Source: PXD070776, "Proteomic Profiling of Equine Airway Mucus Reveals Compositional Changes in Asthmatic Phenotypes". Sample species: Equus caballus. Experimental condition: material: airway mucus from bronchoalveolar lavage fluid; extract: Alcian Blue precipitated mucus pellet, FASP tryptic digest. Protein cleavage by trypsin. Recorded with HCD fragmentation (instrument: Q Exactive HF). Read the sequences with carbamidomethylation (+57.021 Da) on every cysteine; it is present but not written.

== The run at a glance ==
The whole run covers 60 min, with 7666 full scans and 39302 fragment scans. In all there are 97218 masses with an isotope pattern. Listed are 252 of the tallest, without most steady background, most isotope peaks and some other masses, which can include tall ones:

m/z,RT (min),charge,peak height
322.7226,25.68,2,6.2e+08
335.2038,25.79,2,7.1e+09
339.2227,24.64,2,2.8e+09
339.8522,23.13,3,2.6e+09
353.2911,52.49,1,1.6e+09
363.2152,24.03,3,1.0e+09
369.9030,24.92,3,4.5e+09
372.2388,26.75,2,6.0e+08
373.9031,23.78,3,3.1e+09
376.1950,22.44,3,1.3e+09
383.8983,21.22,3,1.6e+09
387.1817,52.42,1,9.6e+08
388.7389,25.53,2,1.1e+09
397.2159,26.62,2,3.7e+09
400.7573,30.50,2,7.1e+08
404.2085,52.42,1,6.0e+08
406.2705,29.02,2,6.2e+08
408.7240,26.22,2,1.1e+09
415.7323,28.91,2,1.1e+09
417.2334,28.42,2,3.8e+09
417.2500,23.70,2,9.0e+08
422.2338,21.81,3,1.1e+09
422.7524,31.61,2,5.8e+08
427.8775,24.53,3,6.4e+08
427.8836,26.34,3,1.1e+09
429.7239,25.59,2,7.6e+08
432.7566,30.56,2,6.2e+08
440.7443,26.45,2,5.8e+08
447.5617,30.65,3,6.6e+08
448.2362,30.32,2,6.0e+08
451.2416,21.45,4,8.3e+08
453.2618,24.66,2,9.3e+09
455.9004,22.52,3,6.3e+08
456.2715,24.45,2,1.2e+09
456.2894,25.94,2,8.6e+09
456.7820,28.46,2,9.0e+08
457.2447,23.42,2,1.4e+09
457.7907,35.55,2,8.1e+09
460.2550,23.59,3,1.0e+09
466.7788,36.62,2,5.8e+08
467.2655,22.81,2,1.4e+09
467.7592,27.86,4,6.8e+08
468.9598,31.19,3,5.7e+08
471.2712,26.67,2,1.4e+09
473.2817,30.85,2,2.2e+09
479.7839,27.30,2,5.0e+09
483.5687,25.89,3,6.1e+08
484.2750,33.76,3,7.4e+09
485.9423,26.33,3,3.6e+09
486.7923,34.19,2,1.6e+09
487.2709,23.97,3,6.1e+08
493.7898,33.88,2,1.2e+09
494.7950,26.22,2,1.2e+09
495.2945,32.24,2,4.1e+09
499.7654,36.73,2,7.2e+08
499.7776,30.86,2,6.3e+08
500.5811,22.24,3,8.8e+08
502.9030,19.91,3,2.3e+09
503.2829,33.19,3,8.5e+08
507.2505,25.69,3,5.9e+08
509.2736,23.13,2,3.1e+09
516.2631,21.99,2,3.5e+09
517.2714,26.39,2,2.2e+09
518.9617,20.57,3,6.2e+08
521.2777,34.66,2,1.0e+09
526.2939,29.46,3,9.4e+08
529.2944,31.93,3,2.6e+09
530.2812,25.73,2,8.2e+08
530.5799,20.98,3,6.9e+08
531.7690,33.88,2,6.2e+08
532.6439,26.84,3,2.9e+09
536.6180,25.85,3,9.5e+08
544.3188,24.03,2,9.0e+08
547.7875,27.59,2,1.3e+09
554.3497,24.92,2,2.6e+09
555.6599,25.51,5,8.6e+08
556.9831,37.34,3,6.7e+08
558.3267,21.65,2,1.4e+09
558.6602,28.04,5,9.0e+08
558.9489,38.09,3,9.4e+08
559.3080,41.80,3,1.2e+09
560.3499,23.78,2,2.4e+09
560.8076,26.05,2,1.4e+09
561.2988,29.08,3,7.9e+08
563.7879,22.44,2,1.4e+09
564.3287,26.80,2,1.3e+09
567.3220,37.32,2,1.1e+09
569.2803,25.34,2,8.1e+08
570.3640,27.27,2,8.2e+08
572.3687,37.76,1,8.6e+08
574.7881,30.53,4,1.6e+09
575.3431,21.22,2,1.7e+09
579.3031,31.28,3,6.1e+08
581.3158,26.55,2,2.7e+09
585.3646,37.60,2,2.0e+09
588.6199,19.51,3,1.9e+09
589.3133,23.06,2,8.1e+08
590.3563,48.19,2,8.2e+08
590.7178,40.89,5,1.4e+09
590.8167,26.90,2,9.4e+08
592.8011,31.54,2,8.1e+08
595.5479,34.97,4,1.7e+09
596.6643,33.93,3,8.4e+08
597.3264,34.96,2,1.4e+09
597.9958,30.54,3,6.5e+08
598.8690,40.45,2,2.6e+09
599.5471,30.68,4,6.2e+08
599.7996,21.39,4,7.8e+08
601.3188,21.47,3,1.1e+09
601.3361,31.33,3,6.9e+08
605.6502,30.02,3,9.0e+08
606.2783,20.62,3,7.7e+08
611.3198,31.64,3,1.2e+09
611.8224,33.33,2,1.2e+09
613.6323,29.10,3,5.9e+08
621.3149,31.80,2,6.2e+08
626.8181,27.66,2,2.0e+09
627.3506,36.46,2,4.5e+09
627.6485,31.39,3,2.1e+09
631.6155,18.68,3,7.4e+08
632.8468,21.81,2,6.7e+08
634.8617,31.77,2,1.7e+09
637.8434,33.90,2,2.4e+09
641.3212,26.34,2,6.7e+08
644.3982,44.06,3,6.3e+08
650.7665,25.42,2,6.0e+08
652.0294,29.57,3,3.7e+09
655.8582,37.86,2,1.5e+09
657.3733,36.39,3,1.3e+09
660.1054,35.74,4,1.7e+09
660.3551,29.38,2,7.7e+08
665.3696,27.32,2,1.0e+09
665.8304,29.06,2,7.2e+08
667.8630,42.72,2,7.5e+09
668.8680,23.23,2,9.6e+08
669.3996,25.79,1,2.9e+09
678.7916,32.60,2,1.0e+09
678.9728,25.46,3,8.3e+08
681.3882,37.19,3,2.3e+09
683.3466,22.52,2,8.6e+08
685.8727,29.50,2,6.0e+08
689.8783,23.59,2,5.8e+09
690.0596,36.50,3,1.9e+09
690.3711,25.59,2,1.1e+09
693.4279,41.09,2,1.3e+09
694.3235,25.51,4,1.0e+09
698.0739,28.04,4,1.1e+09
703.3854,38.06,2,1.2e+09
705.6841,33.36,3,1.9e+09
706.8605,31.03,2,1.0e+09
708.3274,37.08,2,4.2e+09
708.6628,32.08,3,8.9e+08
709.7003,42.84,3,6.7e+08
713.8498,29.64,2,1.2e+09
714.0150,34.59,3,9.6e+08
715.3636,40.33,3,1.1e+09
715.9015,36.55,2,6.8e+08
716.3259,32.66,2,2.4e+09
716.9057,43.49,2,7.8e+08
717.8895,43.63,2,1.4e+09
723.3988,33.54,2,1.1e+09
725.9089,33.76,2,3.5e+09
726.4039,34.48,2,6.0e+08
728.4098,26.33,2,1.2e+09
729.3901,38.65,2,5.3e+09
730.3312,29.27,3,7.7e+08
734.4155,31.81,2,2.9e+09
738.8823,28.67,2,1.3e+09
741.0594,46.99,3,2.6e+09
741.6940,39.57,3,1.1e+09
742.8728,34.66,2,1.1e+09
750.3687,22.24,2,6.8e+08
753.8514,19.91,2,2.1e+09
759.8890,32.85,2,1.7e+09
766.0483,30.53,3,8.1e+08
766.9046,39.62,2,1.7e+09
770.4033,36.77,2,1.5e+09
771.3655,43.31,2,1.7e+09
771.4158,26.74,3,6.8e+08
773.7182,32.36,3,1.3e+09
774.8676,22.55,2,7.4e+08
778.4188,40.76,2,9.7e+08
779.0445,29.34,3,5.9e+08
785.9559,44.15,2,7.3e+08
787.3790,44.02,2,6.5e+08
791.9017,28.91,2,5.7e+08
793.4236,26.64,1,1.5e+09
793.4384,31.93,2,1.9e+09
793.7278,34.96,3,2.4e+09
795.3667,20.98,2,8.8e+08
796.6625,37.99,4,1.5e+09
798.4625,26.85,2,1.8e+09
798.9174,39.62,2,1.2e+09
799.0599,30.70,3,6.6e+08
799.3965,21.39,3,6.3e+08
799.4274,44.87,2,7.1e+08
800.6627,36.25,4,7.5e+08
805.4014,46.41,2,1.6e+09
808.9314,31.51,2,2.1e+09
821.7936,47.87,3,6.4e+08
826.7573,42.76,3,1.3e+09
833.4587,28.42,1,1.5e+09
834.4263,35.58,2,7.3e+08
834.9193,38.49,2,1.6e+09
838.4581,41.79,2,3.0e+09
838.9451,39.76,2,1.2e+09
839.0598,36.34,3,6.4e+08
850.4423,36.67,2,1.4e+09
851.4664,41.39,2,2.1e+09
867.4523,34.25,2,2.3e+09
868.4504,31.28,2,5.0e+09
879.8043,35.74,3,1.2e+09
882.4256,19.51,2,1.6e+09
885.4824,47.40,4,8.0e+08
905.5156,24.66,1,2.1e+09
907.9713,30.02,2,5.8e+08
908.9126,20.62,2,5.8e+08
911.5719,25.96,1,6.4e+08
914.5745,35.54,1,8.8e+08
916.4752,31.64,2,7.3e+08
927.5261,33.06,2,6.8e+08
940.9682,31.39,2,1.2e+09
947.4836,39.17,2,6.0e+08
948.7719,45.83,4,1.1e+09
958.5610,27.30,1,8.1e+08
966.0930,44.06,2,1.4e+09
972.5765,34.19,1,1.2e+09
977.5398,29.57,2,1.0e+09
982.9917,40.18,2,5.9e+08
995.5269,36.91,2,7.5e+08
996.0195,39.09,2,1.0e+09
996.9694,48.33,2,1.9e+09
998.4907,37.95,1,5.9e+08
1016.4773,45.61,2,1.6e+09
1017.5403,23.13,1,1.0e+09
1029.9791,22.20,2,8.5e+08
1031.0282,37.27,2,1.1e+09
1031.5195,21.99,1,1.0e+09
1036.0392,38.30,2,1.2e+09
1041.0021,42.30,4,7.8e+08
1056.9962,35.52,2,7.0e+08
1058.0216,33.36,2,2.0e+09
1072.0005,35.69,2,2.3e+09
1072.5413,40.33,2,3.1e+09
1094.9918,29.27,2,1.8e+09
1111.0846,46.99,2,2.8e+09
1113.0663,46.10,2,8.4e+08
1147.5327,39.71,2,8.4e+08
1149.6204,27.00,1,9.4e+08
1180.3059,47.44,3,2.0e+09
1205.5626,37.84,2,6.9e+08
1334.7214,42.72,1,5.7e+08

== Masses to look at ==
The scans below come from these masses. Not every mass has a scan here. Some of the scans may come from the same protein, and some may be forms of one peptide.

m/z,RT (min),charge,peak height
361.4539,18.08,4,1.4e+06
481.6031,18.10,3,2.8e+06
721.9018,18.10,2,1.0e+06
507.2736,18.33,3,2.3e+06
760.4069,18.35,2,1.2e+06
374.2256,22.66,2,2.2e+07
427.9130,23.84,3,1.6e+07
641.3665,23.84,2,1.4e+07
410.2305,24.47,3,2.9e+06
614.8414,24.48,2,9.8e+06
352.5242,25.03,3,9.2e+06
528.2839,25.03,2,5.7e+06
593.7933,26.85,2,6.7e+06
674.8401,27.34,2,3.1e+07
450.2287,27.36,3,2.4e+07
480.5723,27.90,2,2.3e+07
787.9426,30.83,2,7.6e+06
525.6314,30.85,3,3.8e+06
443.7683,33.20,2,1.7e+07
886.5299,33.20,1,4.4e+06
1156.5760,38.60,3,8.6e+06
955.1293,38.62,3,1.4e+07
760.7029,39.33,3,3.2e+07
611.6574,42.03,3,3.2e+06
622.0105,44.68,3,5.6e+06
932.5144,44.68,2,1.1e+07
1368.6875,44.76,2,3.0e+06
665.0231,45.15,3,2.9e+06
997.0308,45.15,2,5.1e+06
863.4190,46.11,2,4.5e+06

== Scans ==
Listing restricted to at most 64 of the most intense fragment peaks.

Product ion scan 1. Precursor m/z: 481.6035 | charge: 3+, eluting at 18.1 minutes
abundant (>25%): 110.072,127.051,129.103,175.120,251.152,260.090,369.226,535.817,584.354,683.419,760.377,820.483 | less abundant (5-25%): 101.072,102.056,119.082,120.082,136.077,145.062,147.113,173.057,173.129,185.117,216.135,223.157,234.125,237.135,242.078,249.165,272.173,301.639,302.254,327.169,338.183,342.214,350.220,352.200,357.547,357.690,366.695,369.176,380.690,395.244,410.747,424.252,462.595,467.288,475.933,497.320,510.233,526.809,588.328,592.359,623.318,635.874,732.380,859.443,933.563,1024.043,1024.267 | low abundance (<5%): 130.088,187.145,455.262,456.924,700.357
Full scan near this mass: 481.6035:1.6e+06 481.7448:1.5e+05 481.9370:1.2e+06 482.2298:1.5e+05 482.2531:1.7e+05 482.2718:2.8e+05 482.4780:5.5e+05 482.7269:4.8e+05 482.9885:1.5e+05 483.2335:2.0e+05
Peptide matches:
* GDSLHLHVSKPPR (0.99)
Source protein: Nicalin (NCLN, A0A3Q2HMW2)
Peaks accounted for:
mz,ion
175.120,y(1)
272.173,y(2)
369.226,y(3)
185.117,y(3)^2
497.320,y(4)
249.165,y(4)^2
584.354,y(5)
683.419,y(6)
342.214,y(6)^2
820.483,y(7)
410.747,y(7)^2
933.563,y(8)
467.288,y(8)^2
535.817,y(9)^2
592.359,y(10)^2
395.244,y(10)^3
635.874,y(11)^2
424.252,y(11)^3
462.595,y(12)^3
173.057,b(2)
260.090,b(3)
510.233,b(5)
623.318,b(6)
760.377,b(7)
380.690,b(7)^2
859.443,b(8)
352.200,y(3)-NH3
526.809,y(9)-H2O^2
242.078,b(3)-H2O
145.062,a(2)
732.380,a(7)
475.933,precursor-NH3^3
216.135,internal SK
223.157,internal LH-CO
237.135,internal HV
251.152,internal LH
338.183,internal SLH
350.220,internal LHV
110.072,immonium H

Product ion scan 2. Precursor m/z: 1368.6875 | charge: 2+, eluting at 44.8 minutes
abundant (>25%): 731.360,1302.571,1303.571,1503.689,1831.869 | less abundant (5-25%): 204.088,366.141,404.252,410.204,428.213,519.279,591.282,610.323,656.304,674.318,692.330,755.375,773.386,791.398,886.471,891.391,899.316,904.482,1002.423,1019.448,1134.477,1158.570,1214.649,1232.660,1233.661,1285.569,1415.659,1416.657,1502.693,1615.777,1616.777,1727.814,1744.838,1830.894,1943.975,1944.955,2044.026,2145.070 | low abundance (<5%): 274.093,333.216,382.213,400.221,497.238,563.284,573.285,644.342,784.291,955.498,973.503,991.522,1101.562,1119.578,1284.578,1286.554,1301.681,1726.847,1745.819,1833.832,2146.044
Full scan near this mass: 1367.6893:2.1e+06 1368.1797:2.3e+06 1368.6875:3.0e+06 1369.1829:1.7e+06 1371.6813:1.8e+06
Peptide matches:
* EFEGKTVLSVTKEGLELPEDEEEK isolated at M+1 (0.55)
* EFEGKTLVSVTKEGLELPEDEEEK isolated at M+1 (0.15)
These differ by one swap of neighbours.
Peaks accounted for (first sequence):
mz,ion
1416.657,y(12)
1744.838,y(15)
1831.869,y(16)
1944.955,y(17)
2044.026,y(18)
2145.070,y(19)
591.282,b(5)
692.330,b(6)
791.398,b(7)
904.482,b(8)
991.522,b(9)
1101.562,b(20)^2
1726.847,y(15)-H2O
1727.814,y(15)-NH3
674.318,b(6)-H2O
773.386,b(7)-H2O
886.471,b(8)-H2O
973.503,b(9)-H2O
563.284,a(5)

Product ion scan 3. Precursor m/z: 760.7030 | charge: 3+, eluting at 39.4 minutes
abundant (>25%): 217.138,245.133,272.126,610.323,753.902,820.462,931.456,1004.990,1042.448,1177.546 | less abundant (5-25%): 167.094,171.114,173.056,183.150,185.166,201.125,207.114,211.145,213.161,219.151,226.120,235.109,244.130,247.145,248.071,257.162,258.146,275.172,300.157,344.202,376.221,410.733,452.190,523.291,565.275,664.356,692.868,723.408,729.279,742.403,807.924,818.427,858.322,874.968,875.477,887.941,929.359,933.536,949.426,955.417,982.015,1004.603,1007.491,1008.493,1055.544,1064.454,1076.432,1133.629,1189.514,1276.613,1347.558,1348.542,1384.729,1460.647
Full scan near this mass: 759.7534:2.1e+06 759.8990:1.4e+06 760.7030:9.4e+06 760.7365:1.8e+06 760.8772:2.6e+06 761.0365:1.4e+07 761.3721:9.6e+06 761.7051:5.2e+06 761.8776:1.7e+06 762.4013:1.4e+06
Peptide matches: no peptide assigned

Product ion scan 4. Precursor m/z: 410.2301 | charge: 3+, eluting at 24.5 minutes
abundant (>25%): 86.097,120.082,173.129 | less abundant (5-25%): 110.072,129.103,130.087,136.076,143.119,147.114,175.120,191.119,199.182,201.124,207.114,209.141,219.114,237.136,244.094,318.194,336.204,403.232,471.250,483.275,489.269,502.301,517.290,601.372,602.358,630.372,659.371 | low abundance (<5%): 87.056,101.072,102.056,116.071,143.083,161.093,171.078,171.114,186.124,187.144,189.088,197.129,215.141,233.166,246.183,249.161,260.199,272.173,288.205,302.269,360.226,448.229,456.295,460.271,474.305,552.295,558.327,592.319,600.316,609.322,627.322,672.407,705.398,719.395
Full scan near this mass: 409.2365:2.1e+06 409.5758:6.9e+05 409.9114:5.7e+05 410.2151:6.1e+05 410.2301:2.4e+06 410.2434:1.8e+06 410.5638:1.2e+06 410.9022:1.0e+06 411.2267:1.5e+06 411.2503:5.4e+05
Peptide matches:
* HVVFSGLENVK (0.99)
Source protein: NmrA-like family domain-containing protein 1 (A0A9L0SLD8)
Peaks accounted for:
mz,ion
147.114,y(1)
246.183,y(2)
360.226,y(3)
489.269,y(4)
602.358,y(5)
659.371,y(6)
237.136,b(2)
336.204,b(3)
483.275,b(4)
627.322,b(6)
129.103,y(1)-H2O
130.087,y(1)-NH3
318.194,b(3)-H2O
552.295,b(5)-H2O
609.322,b(6)-H2O
209.141,a(2)
143.119,internal GL-CO
171.114,internal GL
244.094,internal EN
86.097,immonium L/I
87.056,immonium N
102.056,immonium E
110.072,immonium H
120.082,immonium F

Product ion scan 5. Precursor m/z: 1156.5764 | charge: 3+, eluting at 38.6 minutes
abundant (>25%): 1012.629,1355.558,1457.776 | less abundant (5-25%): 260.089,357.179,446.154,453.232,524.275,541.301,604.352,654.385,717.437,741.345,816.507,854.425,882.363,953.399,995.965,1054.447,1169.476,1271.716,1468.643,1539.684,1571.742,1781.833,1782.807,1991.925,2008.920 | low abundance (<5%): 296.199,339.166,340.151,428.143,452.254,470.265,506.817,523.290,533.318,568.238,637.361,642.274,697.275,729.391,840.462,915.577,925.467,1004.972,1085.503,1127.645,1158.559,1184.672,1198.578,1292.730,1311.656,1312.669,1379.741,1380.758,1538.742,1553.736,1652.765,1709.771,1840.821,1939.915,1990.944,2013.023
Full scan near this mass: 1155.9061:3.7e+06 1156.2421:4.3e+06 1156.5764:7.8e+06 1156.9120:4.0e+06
Peptide matches: unknown

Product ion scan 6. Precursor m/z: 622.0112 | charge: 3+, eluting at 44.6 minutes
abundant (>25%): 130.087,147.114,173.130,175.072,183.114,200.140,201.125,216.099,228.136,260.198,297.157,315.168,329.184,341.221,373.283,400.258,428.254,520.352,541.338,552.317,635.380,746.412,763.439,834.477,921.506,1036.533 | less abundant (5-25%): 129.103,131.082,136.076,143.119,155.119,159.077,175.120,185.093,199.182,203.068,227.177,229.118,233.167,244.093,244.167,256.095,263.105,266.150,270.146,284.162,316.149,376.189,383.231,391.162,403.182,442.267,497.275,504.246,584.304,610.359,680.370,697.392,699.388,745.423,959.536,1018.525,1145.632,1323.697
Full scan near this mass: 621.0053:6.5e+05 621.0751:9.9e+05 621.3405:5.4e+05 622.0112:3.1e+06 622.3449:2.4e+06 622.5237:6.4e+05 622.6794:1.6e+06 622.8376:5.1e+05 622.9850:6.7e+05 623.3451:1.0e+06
Peptide matches:
* VTNILSSLDSAQDFLIK (0.99)
Source protein: Prominin 1 (PROM1, A0A9L0TQC0)
Peaks accounted for:
mz,ion
147.114,y(1)
260.198,y(2)
373.283,y(3)
520.352,y(4)
635.380,y(5)
763.439,y(6)
834.477,y(7)
921.506,y(8)
1036.533,y(9)
1323.697,y(12)
201.125,b(2)
315.168,b(3)
428.254,b(4)
541.338,b(5)
129.103,y(1)-H2O
130.087,y(1)-NH3
745.423,y(6)-H2O
746.412,y(6)-NH3
1018.525,y(9)-H2O
183.114,b(2)-H2O
297.157,b(3)-H2O
610.359,b(6)-H2O
697.392,b(7)-H2O
173.130,a(2)
400.258,a(4)
131.082,internal SA-CO
159.077,internal SA
175.072,internal SS
199.182,internal IL-CO
200.140,internal NI-CO
203.068,internal DS
216.099,internal TN
227.177,internal IL
228.136,internal NI
229.118,internal LD
244.093,internal QD
263.105,internal DF
329.184,internal TNI
341.221,internal NIL
376.189,internal DFL
391.162,internal QDF
403.182,internal SSLD
442.267,internal TNIL
504.246,internal QDFL

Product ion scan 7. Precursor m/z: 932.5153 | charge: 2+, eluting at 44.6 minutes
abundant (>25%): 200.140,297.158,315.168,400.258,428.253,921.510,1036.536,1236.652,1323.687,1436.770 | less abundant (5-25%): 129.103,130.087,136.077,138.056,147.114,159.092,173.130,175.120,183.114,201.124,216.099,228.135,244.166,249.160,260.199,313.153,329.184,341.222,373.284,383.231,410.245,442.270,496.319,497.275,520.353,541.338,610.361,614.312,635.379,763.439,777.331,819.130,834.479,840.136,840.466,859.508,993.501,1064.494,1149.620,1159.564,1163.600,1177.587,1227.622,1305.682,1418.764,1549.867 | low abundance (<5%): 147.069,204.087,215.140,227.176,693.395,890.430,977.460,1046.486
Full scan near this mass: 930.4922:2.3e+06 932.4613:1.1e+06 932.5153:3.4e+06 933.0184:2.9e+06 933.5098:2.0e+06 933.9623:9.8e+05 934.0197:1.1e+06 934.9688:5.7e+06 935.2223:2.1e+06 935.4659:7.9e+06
Same neutral mass as scan 6, in a different charge state and at about the same time. Shared peaks include scan 6's y(3), y(4), y(5), y(6), y(7), y(8), y(9) and y(12).
Peptide matches:
* VTNILSSLDSAQDFLIK (0.99)
Source protein: Prominin 1 (PROM1, A0A9L0TQC0)
Peaks accounted for:
mz,ion
147.114,y(1)
260.199,y(2)
373.284,y(3)
520.353,y(4)
635.379,y(5)
763.439,y(6)
834.479,y(7)
921.510,y(8)
1036.536,y(9)
1149.620,y(10)
1236.652,y(11)
1323.687,y(12)
1436.770,y(13)
1549.867,y(14)
201.124,b(2)
315.168,b(3)
428.253,b(4)
541.338,b(5)
129.103,y(1)-H2O
130.087,y(1)-NH3
1305.682,y(12)-H2O
1418.764,y(13)-H2O
183.114,b(2)-H2O
297.158,b(3)-H2O
410.245,b(4)-H2O
610.361,b(6)-H2O
173.130,a(2)
400.258,a(4)
200.140,internal NI-CO
216.099,internal TN
227.176,internal IL
228.135,internal NI
329.184,internal TNI
341.222,internal NIL
442.270,internal TNIL

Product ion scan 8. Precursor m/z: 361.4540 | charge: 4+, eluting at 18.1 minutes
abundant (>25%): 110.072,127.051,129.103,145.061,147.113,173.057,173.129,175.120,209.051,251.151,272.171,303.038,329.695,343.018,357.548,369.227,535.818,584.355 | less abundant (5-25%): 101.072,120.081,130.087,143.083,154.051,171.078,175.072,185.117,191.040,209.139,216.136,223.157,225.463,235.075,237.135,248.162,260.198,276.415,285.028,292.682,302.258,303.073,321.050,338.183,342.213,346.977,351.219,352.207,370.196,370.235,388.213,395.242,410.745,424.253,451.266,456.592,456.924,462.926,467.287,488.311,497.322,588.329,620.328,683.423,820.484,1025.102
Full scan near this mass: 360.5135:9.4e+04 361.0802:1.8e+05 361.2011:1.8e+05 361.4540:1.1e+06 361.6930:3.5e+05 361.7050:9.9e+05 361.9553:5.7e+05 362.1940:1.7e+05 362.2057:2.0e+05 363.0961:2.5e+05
The same neutral mass as scan 1, at another charge and at about the same time. Shared peaks include scan 1's y(6), y(6)^2, y(7), y(7)^2, y(8)^2, y(9)^2, y(10)^3 and y(11)^3.
Peptide matches:
* GDSLHLHVSKPPR (0.99)
Source protein: Nicalin (NCLN, A0A3Q2HMW2)
Peaks accounted for:
mz,ion
175.120,y(1)
272.171,y(2)
369.227,y(3)
185.117,y(3)^2
497.322,y(4)
584.355,y(5)
292.682,y(5)^2
683.423,y(6)
342.213,y(6)^2
820.484,y(7)
410.745,y(7)^2
467.287,y(8)^2
535.818,y(9)^2
357.548,y(9)^3
395.242,y(10)^3
424.253,y(11)^3
173.057,b(2)
145.061,a(2)
209.139,internal HV-CO
216.136,internal SK
223.157,internal LH-CO
237.135,internal HV
251.151,internal LH
338.183,internal SLH
388.213,internal HLH
451.266,internal SLHL
110.072,immonium H

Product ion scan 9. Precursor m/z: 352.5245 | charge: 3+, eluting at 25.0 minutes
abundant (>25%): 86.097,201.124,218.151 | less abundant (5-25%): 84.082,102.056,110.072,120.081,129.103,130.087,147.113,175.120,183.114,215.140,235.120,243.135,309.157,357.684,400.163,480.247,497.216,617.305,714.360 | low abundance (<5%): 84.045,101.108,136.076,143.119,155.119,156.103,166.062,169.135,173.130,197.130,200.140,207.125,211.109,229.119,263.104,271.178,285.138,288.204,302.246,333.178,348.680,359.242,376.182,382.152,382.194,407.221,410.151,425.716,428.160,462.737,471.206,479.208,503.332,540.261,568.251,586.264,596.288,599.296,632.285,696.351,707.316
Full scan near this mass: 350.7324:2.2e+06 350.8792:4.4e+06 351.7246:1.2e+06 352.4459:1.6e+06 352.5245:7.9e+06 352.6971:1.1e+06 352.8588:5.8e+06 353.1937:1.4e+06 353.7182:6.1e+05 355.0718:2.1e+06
Peptide matches:
* LEVPHFDAK (0.99)
Source protein: NmrA-like family domain-containing protein 1 (A0A9L0SLD8)
Peaks accounted for:
mz,ion
147.113,y(1)
218.151,y(2)
333.178,y(3)
480.247,y(4)
617.305,y(5)
309.157,y(5)^2
714.360,y(6)
357.684,y(6)^2
407.221,y(7)^2
243.135,b(2)
129.103,y(1)-H2O
130.087,y(1)-NH3
200.140,y(2)-H2O
201.124,y(2)-NH3
599.296,y(5)-H2O
696.351,y(6)-H2O
348.680,y(6)-H2O^2
462.737,y(8)-H2O^2
215.140,a(2)
169.135,internal VP-CO
197.130,internal VP
207.125,internal PH-CO
211.109,internal EV-H2O
229.119,internal EV
235.120,internal PH
263.104,internal FD
285.138,internal HF
400.163,internal HFD
497.216,internal PHFD
568.251,internal PHFDA
84.045,immonium E-H2O
84.082,immonium K-NH3
86.097,immonium L/I
101.108,immonium K
102.056,immonium E
110.072,immonium H
120.081,immonium F

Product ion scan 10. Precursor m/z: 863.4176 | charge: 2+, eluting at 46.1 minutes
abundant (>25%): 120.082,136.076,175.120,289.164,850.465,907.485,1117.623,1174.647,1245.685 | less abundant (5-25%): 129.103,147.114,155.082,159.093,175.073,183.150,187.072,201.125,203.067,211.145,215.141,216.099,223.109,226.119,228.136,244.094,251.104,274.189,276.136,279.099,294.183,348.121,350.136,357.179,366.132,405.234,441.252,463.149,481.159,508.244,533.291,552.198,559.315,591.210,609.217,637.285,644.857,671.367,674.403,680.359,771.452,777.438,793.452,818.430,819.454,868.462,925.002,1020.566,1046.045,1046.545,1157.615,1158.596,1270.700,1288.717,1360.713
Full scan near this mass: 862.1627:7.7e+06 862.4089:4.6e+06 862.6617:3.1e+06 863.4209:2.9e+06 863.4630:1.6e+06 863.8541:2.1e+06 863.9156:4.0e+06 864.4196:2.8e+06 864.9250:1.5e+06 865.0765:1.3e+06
Peptide matches:
* DSYDAGPIGGLFQMVR (0.90)
Source protein: Prominin 1 (PROM1, A0A9L0TQC0)
Peaks accounted for:
mz,ion
175.120,y(1)
274.189,y(2)
405.234,y(3)
533.291,y(4)
680.359,y(5)
850.465,y(7)
907.485,y(8)
1020.566,y(9)
1117.623,y(10)
559.315,y(10)^2
1174.647,y(11)
1245.685,y(12)
1360.713,y(13)
203.067,b(2)
366.132,b(3)
481.159,b(4)
552.198,b(5)
609.217,b(6)
1157.615,y(11)-NH3
348.121,b(3)-H2O
463.149,b(4)-H2O
591.210,b(6)-H2O
175.073,a(2)
155.082,internal GP
183.150,internal PI-CO
187.072,internal DA
211.145,internal PI
223.109,internal SY-CO
226.119,internal AGP
228.136,internal IGG
244.094,internal DAG
251.104,internal SY
276.136,internal FQ
279.099,internal YD
350.136,internal YDA
120.082,immonium F
136.076,immonium Y

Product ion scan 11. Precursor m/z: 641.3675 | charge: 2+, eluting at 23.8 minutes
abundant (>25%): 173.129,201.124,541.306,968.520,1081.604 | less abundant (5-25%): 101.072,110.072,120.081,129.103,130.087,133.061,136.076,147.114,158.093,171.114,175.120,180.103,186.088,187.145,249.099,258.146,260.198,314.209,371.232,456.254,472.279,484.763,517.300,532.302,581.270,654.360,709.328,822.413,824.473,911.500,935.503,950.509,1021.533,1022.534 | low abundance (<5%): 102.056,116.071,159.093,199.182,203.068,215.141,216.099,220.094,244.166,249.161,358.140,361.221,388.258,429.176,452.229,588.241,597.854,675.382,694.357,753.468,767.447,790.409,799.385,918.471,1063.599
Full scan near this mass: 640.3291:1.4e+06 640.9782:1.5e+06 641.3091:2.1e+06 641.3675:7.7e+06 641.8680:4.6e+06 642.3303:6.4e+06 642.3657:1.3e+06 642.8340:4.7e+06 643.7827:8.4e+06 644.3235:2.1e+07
Peptide matches:
* SLLGSGIHEQLK (0.99)
Source protein: Prominin 1 (PROM1, A0A9L0TQC0)
Peaks accounted for:
mz,ion
147.114,y(1)
260.198,y(2)
388.258,y(3)
517.300,y(4)
654.360,y(5)
767.447,y(6)
824.473,y(7)
911.500,y(8)
456.254,y(8)^2
968.520,y(9)
484.763,y(9)^2
1081.604,y(10)
541.306,y(10)^2
597.854,y(11)^2
201.124,b(2)
314.209,b(3)
371.232,b(4)
1022.534,b(10)
129.103,y(1)-H2O
130.087,y(1)-NH3
950.509,y(9)-H2O
1063.599,y(10)-H2O
532.302,y(10)-H2O^2
173.129,a(2)
171.114,internal LG
258.146,internal LGS
101.072,immonium Q
102.056,immonium E
110.072,immonium H

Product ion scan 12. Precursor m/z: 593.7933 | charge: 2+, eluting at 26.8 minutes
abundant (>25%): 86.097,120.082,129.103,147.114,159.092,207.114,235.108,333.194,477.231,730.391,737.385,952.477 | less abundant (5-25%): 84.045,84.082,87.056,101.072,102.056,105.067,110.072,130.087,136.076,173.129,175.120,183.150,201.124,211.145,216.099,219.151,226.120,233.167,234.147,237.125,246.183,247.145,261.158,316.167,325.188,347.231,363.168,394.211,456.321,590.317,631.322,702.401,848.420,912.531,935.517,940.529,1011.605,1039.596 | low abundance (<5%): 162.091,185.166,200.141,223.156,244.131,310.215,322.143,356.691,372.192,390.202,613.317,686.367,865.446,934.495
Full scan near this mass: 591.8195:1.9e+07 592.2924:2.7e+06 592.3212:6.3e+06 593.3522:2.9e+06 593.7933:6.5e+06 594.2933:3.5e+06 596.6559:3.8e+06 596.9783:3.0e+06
Peptide matches:
* SFSQFISENK (0.99)
Source protein: NmrA-like family domain-containing protein 1 (A0A9L0SLD8)
Peaks accounted for:
mz,ion
147.114,y(1)
261.158,y(2)
390.202,y(3)
477.231,y(4)
590.317,y(5)
737.385,y(6)
865.446,y(7)
952.477,y(8)
235.108,b(2)
322.143,b(3)
129.103,y(1)-H2O
130.087,y(1)-NH3
244.131,y(2)-NH3
372.192,y(3)-H2O
848.420,y(7)-NH3
207.114,a(2)
173.129,internal IS-CO
201.124,internal IS
216.099,internal SQ
363.168,internal FSQ
84.045,immonium E-H2O
84.082,immonium K-NH3
86.097,immonium L/I
87.056,immonium N
101.072,immonium Q
102.056,immonium E
120.082,immonium F

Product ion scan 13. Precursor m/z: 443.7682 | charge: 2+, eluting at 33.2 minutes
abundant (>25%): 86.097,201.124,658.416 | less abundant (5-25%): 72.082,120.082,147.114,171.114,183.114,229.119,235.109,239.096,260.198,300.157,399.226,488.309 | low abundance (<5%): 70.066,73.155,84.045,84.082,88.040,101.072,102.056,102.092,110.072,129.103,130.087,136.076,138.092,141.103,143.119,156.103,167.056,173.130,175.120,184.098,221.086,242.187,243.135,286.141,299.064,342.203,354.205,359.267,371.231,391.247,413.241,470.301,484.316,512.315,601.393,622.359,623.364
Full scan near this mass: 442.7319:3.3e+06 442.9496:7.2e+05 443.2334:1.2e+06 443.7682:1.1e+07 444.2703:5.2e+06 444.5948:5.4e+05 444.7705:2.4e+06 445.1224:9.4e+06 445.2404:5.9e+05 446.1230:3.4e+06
Peptide matches:
* DLGIEVIK (0.99)
Source protein: NmrA-like family domain-containing protein 1 (A0A9L0SLD8)
Peaks accounted for:
mz,ion
147.114,y(1)
260.198,y(2)
359.267,y(3)
488.309,y(4)
601.393,y(5)
658.416,y(6)
229.119,b(2)
286.141,b(3)
399.226,b(4)
129.103,y(1)-H2O
130.087,y(1)-NH3
242.187,y(2)-H2O
470.301,y(4)-H2O
88.040,a(1)
201.124,a(2)
371.231,a(4)
143.119,internal LG-CO
171.114,internal LG
243.135,internal IE
300.157,internal GIE
342.203,internal IEV
413.241,internal LGIE
72.082,immonium V
84.045,immonium E-H2O
84.082,immonium K-NH3
86.097,immonium L/I
102.056,immonium E

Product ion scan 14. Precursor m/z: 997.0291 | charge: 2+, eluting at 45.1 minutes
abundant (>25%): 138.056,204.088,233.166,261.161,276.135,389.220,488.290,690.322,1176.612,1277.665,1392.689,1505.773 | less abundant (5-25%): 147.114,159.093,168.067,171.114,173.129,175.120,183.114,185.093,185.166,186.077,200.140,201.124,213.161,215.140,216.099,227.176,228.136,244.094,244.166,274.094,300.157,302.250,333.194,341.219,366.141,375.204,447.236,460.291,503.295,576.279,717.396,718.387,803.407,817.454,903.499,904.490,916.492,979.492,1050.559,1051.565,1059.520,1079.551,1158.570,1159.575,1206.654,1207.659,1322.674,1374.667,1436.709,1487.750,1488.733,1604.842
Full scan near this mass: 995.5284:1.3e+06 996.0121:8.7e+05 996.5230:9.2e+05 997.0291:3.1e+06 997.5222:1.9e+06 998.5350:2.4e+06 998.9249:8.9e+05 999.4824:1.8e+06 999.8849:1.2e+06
Peptide matches:
* LFQVLDTPYLLNENWK (0.99)
Source protein: Prominin 1 (PROM1, A0A9L0TQC0)
Peaks accounted for:
mz,ion
147.114,y(1)
333.194,y(2)
447.236,y(3)
576.279,y(4)
690.322,y(5)
803.407,y(6)
916.492,y(7)
1079.551,y(8)
1176.612,y(9)
1277.665,y(10)
1392.689,y(11)
1505.773,y(12)
1604.842,y(13)
261.161,b(2)
389.220,b(3)
488.290,b(4)
817.454,b(7)
1159.575,y(9)-NH3
1374.667,y(11)-H2O
1487.750,y(12)-H2O
1488.733,y(12)-NH3
233.166,a(2)
460.291,a(4)
185.166,internal VL-CO
200.140,internal QV-CO
213.161,internal VL
216.099,internal NE-CO
227.176,internal LL
228.136,internal QV
244.094,internal NE
276.135,internal FQ
341.219,internal QVL
375.204,internal FQV
159.093,immonium W

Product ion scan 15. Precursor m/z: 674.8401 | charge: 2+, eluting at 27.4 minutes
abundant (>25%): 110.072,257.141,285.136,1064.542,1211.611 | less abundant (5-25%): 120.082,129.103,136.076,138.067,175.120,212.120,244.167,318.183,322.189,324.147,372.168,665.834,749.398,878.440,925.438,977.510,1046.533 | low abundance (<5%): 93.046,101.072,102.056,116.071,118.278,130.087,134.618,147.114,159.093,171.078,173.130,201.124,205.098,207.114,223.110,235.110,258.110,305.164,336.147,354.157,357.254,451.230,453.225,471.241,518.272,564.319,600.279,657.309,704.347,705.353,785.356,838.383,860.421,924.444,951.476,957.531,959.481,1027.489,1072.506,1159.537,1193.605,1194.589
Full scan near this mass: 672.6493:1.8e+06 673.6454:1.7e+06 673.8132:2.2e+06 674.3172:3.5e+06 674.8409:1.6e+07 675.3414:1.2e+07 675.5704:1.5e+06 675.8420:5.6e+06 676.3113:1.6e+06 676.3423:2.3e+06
Peptide matches:
* HFSVEGQLEFR (0.99)
Source protein: Heat shock protein HSP 90-alpha (HSP90AA1, Q9GKX7) (or a close relative)
Peaks accounted for:
mz,ion
175.120,y(1)
322.189,y(2)
451.230,y(3)
564.319,y(4)
749.398,y(6)
878.440,y(7)
977.510,y(8)
1064.542,y(9)
1211.611,y(10)
285.136,b(2)
372.168,b(3)
471.241,b(4)
600.279,b(5)
785.356,b(7)
1027.489,b(9)
305.164,y(2)-NH3
1046.533,y(9)-H2O
1193.605,y(10)-H2O
1194.589,y(10)-NH3
354.157,b(3)-H2O
453.225,b(4)-H2O
257.141,a(2)
665.834,precursor-H2O^2
207.114,internal FS-CO
235.110,internal FS
101.072,immonium Q
102.056,immonium E
110.072,immonium H
120.082,immonium F

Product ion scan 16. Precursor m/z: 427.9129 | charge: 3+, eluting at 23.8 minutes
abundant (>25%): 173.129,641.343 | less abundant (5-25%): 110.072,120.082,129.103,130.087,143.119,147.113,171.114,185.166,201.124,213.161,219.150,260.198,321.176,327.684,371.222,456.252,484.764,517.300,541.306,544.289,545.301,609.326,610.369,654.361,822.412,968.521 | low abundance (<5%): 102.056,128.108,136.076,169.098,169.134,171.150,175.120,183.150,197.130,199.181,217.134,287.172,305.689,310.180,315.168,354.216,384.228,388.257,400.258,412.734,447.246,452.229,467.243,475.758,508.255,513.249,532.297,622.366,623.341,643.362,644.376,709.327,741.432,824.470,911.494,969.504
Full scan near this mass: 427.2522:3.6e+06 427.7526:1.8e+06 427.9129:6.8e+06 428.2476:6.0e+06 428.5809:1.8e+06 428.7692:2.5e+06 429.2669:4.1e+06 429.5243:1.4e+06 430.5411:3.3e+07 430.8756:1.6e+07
Same neutral mass as scan 11, in a different charge state and at about the same time. Recurring here: scan 11's y(4), y(5), y(7), y(8), y(8)^2, y(9), y(9)^2 and y(10)^2.
Peptide matches:
* SLLGSGIHEQLK (0.99)
Source protein: Prominin 1 (PROM1, A0A9L0TQC0)
Peaks accounted for:
mz,ion
147.113,y(1)
260.198,y(2)
388.257,y(3)
517.300,y(4)
654.361,y(5)
327.684,y(5)^2
384.228,y(6)^2
824.470,y(7)
412.734,y(7)^2
911.494,y(8)
456.252,y(8)^2
968.521,y(9)
484.764,y(9)^2
541.306,y(10)^2
201.124,b(2)
129.103,y(1)-H2O
130.087,y(1)-NH3
447.246,y(8)-H2O^2
475.758,y(9)-H2O^2
532.297,y(10)-H2O^2
173.129,a(2)
143.119,internal LG-CO
171.114,internal LG
315.168,internal LGSG
508.255,internal IHEQ
102.056,immonium E
110.072,immonium H

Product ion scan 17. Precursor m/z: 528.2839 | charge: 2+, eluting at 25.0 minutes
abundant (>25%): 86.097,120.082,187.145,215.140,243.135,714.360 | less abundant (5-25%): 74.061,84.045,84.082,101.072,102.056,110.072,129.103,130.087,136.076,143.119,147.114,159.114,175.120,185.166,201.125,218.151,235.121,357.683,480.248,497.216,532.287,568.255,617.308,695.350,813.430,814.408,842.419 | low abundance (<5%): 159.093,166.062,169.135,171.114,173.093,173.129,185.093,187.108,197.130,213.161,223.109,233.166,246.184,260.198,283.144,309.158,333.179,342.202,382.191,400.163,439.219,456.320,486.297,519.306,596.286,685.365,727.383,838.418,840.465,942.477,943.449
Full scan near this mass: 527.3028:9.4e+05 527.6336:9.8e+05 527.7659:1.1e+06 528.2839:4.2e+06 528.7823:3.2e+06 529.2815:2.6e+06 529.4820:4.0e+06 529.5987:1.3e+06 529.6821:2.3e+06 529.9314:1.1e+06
The same neutral mass as scan 9, in a different charge state and at about the same time. The peaks in common include scan 9's y(1), y(2), y(3), y(4), y(5), y(5)^2, y(6) and y(6)^2.
Peptide matches:
* LEVPHFDAK (0.99)
Source protein: NmrA-like family domain-containing protein 1 (A0A9L0SLD8)
Peaks accounted for:
mz,ion
147.114,y(1)
218.151,y(2)
333.179,y(3)
480.248,y(4)
617.308,y(5)
309.158,y(5)^2
714.360,y(6)
357.683,y(6)^2
813.430,y(7)
942.477,y(8)
243.135,b(2)
342.202,b(3)
838.418,b(7)
129.103,y(1)-H2O
130.087,y(1)-NH3
201.125,y(2)-NH3
215.140,a(2)
169.135,internal VP-CO
197.130,internal VP
235.121,internal PH
382.191,internal PHF
400.163,internal HFD
497.216,internal PHFD
568.255,internal PHFDA
84.045,immonium E-H2O
84.082,immonium K-NH3
86.097,immonium L/I
102.056,immonium E
110.072,immonium H
120.082,immonium F

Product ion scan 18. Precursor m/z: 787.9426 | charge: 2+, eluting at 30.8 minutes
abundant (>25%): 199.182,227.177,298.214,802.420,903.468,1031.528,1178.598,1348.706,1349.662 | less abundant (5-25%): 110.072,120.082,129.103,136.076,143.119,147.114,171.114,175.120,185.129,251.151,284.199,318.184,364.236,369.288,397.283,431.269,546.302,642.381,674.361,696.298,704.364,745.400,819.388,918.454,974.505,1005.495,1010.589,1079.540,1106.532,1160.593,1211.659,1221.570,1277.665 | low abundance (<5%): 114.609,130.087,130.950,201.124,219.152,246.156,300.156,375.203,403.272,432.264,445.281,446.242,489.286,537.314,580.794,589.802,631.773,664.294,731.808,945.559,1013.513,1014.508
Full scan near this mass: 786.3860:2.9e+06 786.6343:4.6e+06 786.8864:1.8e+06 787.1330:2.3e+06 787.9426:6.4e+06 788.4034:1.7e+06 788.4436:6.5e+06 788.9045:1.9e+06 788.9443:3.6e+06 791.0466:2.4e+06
Peptide matches:
* IIAVFGATGAQGGSVAR (0.99)
Source protein: NmrA-like family domain-containing protein 1 (A0A9L0SLD8)
Peaks accounted for:
mz,ion
175.120,y(1)
246.156,y(2)
489.286,y(5)
546.302,y(6)
674.361,y(7)
745.400,y(8)
802.420,y(9)
903.468,y(10)
974.505,y(11)
1031.528,y(12)
1178.598,y(13)
589.802,y(13)^2
1277.665,y(14)
1348.706,y(15)
227.177,b(2)
298.214,b(3)
397.283,b(4)
1013.513,y(12)-H2O
1014.508,y(12)-NH3
1160.593,y(13)-H2O
580.794,y(13)-H2O^2
199.182,a(2)
369.288,a(4)
143.119,internal AV-CO
171.114,internal AV
185.129,internal IA
318.184,internal AVF
375.203,internal AVFG
431.269,internal IAVF
120.082,immonium F
Probable co-eluting peptide: ILGADTSVDLEETGR (2+, m/z 788.40): b(3) 284.199, y(6) 704.364, y(7) 819.388, y(8) 918.454, y(9) 1005.495, y(10) 1106.532, y(11) 1221.570

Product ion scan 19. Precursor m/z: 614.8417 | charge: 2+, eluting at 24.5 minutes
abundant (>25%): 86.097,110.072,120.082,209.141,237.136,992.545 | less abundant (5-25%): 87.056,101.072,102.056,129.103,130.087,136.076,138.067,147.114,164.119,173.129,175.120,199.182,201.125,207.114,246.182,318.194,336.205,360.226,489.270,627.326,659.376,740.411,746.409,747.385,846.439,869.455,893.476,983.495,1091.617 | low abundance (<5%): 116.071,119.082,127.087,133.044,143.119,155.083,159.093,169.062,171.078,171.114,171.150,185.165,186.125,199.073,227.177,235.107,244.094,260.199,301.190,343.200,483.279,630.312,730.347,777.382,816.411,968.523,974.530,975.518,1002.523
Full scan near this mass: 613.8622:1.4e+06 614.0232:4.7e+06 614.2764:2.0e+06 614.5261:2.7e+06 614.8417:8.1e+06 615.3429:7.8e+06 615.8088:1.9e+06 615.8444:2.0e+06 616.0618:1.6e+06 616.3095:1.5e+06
Same neutral mass as scan 4, in a different charge state and at about the same time. The peaks in common include scan 4's b(3), b(4), b(6), y(1), y(2), y(3), y(4) and y(6).
Peptide matches:
* HVVFSGLENVK (0.99)
Source protein: NmrA-like family domain-containing protein 1 (A0A9L0SLD8)
Peaks accounted for:
mz,ion
147.114,y(1)
246.182,y(2)
360.226,y(3)
489.270,y(4)
659.376,y(6)
746.409,y(7)
893.476,y(8)
992.545,y(9)
1091.617,y(10)
237.136,b(2)
336.205,b(3)
483.279,b(4)
627.326,b(6)
740.411,b(7)
869.455,b(8)
983.495,b(9)
129.103,y(1)-H2O
130.087,y(1)-NH3
343.200,y(3)-NH3
974.530,y(9)-H2O
975.518,y(9)-NH3
318.194,b(3)-H2O
209.141,a(2)
143.119,internal GL-CO
171.114,internal GL
207.114,internal FS-CO
235.107,internal FS
244.094,internal EN
86.097,immonium L/I
87.056,immonium N
102.056,immonium E
110.072,immonium H
120.082,immonium F

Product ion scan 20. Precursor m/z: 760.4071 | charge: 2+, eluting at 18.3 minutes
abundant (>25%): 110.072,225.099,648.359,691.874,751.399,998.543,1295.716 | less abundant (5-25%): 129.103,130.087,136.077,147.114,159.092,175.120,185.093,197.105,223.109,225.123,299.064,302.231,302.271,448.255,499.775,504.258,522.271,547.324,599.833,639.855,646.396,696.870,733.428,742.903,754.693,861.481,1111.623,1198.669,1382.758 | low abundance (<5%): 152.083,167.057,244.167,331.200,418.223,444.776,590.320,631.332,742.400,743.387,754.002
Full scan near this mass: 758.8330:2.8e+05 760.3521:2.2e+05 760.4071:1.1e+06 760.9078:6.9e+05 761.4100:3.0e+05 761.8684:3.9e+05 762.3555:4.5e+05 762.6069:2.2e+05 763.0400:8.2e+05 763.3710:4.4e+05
Peptide matches:
* HSPSIHQSVVSVSR (0.99)
Source protein: Glycogen debranching enzyme (AGL, A8BQB4)
Peaks accounted for:
mz,ion
175.120,y(1)
448.255,y(4)
547.324,y(5)
646.396,y(6)
733.428,y(7)
861.481,y(8)
998.543,y(9)
499.775,y(9)^2
1111.623,y(10)
1198.669,y(11)
599.833,y(11)^2
1295.716,y(12)
648.359,y(12)^2
1382.758,y(13)
691.874,y(13)^2
225.099,b(2)
522.271,b(5)
639.855,y(12)-NH3^2
504.258,b(5)-H2O
197.105,a(2)
751.399,precursor-H2O^2
185.093,internal SP
110.072,immonium H

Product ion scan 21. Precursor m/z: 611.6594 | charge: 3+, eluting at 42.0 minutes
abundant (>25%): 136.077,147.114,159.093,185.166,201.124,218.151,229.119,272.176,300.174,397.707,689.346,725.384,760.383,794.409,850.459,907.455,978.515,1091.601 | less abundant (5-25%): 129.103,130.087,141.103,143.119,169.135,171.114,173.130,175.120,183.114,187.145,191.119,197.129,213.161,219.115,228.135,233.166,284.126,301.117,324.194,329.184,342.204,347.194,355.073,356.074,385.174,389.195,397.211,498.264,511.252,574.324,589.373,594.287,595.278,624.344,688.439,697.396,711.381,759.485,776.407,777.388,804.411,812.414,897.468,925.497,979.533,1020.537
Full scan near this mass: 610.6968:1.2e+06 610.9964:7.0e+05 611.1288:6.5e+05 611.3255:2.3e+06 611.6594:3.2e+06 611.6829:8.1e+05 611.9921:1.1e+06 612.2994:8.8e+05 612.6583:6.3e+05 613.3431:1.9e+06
Peptide matches:
* TPGELNLSLFADNLEAK isolated at M+1 (0.99)
Source protein: Prominin 1 (PROM1, A0A9L0TQC0)
Peaks accounted for:
mz,ion
147.114,y(1)
218.151,y(2)
347.194,y(3)
574.324,y(5)
689.346,y(6)
760.383,y(7)
907.455,y(8)
1020.537,y(9)
385.174,b(4)
498.264,b(5)
725.384,b(7)
812.414,b(8)
925.497,b(9)
129.103,y(1)-H2O
130.087,y(1)-NH3
201.124,y(2)-NH3
329.184,y(3)-H2O
594.287,b(6)-H2O
595.278,b(6)-NH3
794.409,b(8)-H2O
171.114,a(2)
228.135,a(3)
191.119,internal FA-CO
219.115,internal FA
284.126,internal PGE
301.117,internal ADN
397.211,internal PGEL
511.252,internal PGELN

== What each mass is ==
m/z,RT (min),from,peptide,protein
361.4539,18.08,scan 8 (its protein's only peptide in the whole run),GDSLHLHVSKPPR,NCLN (rests on one peptide)
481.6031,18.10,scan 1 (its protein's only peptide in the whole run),GDSLHLHVSKPPR,NCLN (rests on one peptide)
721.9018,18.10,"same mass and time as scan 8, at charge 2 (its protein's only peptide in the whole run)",GDSLHLHVSKPPR,NCLN (rests on one peptide)
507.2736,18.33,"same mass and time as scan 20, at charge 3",HSPSIHQSVVSVSR,AGL
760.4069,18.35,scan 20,HSPSIHQSVVSVSR,AGL
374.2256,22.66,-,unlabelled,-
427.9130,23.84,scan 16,SLLGSGIHEQLK,PROM1
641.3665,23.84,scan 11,SLLGSGIHEQLK,PROM1
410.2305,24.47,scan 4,HVVFSGLENVK,NmrA-like family domain-containing protein 1 (A0A9L0SLD8)
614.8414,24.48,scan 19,HVVFSGLENVK,NmrA-like family domain-containing protein 1 (A0A9L0SLD8)
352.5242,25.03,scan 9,LEVPHFDAK,NmrA-like family domain-containing protein 1 (A0A9L0SLD8)
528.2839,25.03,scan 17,LEVPHFDAK,NmrA-like family domain-containing protein 1 (A0A9L0SLD8)
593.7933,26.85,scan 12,SFSQFISENK,NmrA-like family domain-containing protein 1 (A0A9L0SLD8)
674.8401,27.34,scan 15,HFSVEGQLEFR,HSP90AA1 (or a close relative)
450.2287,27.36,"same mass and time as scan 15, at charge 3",HFSVEGQLEFR,HSP90AA1 (or a close relative)
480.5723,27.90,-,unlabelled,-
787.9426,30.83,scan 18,IIAVFGATGAQGGSVAR,NmrA-like family domain-containing protein 1 (A0A9L0SLD8)
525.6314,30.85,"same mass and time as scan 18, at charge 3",IIAVFGATGAQGGSVAR,NmrA-like family domain-containing protein 1 (A0A9L0SLD8)
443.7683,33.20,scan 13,DLGIEVIK,NmrA-like family domain-containing protein 1 (A0A9L0SLD8)
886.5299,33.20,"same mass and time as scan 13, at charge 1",DLGIEVIK,NmrA-like family domain-containing protein 1 (A0A9L0SLD8)
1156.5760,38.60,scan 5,unlabelled,-
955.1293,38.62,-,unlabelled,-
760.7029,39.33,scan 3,unlabelled,-
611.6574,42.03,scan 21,TPGELNLSLFADNLEAK isolated at M+1,PROM1
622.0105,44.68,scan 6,VTNILSSLDSAQDFLIK,PROM1
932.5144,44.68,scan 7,VTNILSSLDSAQDFLIK,PROM1
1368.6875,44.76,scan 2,EFEGKTVLSVTKEGLELPEDEEEK isolated at M+1 (uncertain),-
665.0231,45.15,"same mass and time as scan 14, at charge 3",LFQVLDTPYLLNENWK,PROM1
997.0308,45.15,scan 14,LFQVLDTPYLLNENWK,PROM1
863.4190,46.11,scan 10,DSYDAGPIGGLFQMVR,PROM1

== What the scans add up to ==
- Scans 4, 9, 12, 13, 17, 18 and 19: 5 peptides of NmrA-like family domain-containing protein 1 (A0A9L0SLD8). These scans cover residues 76-92, 119-126, 178-188, 195-203 and 354-363 of its 369 residues.
- Scans 6, 7, 10, 11, 14, 16 and 21: 5 peptides of Prominin 1 (PROM1, A0A9L0TQC0). These scans cover residues 45-60, 226-237, 515-530, 633-649 and 711-727 of its 837 residues.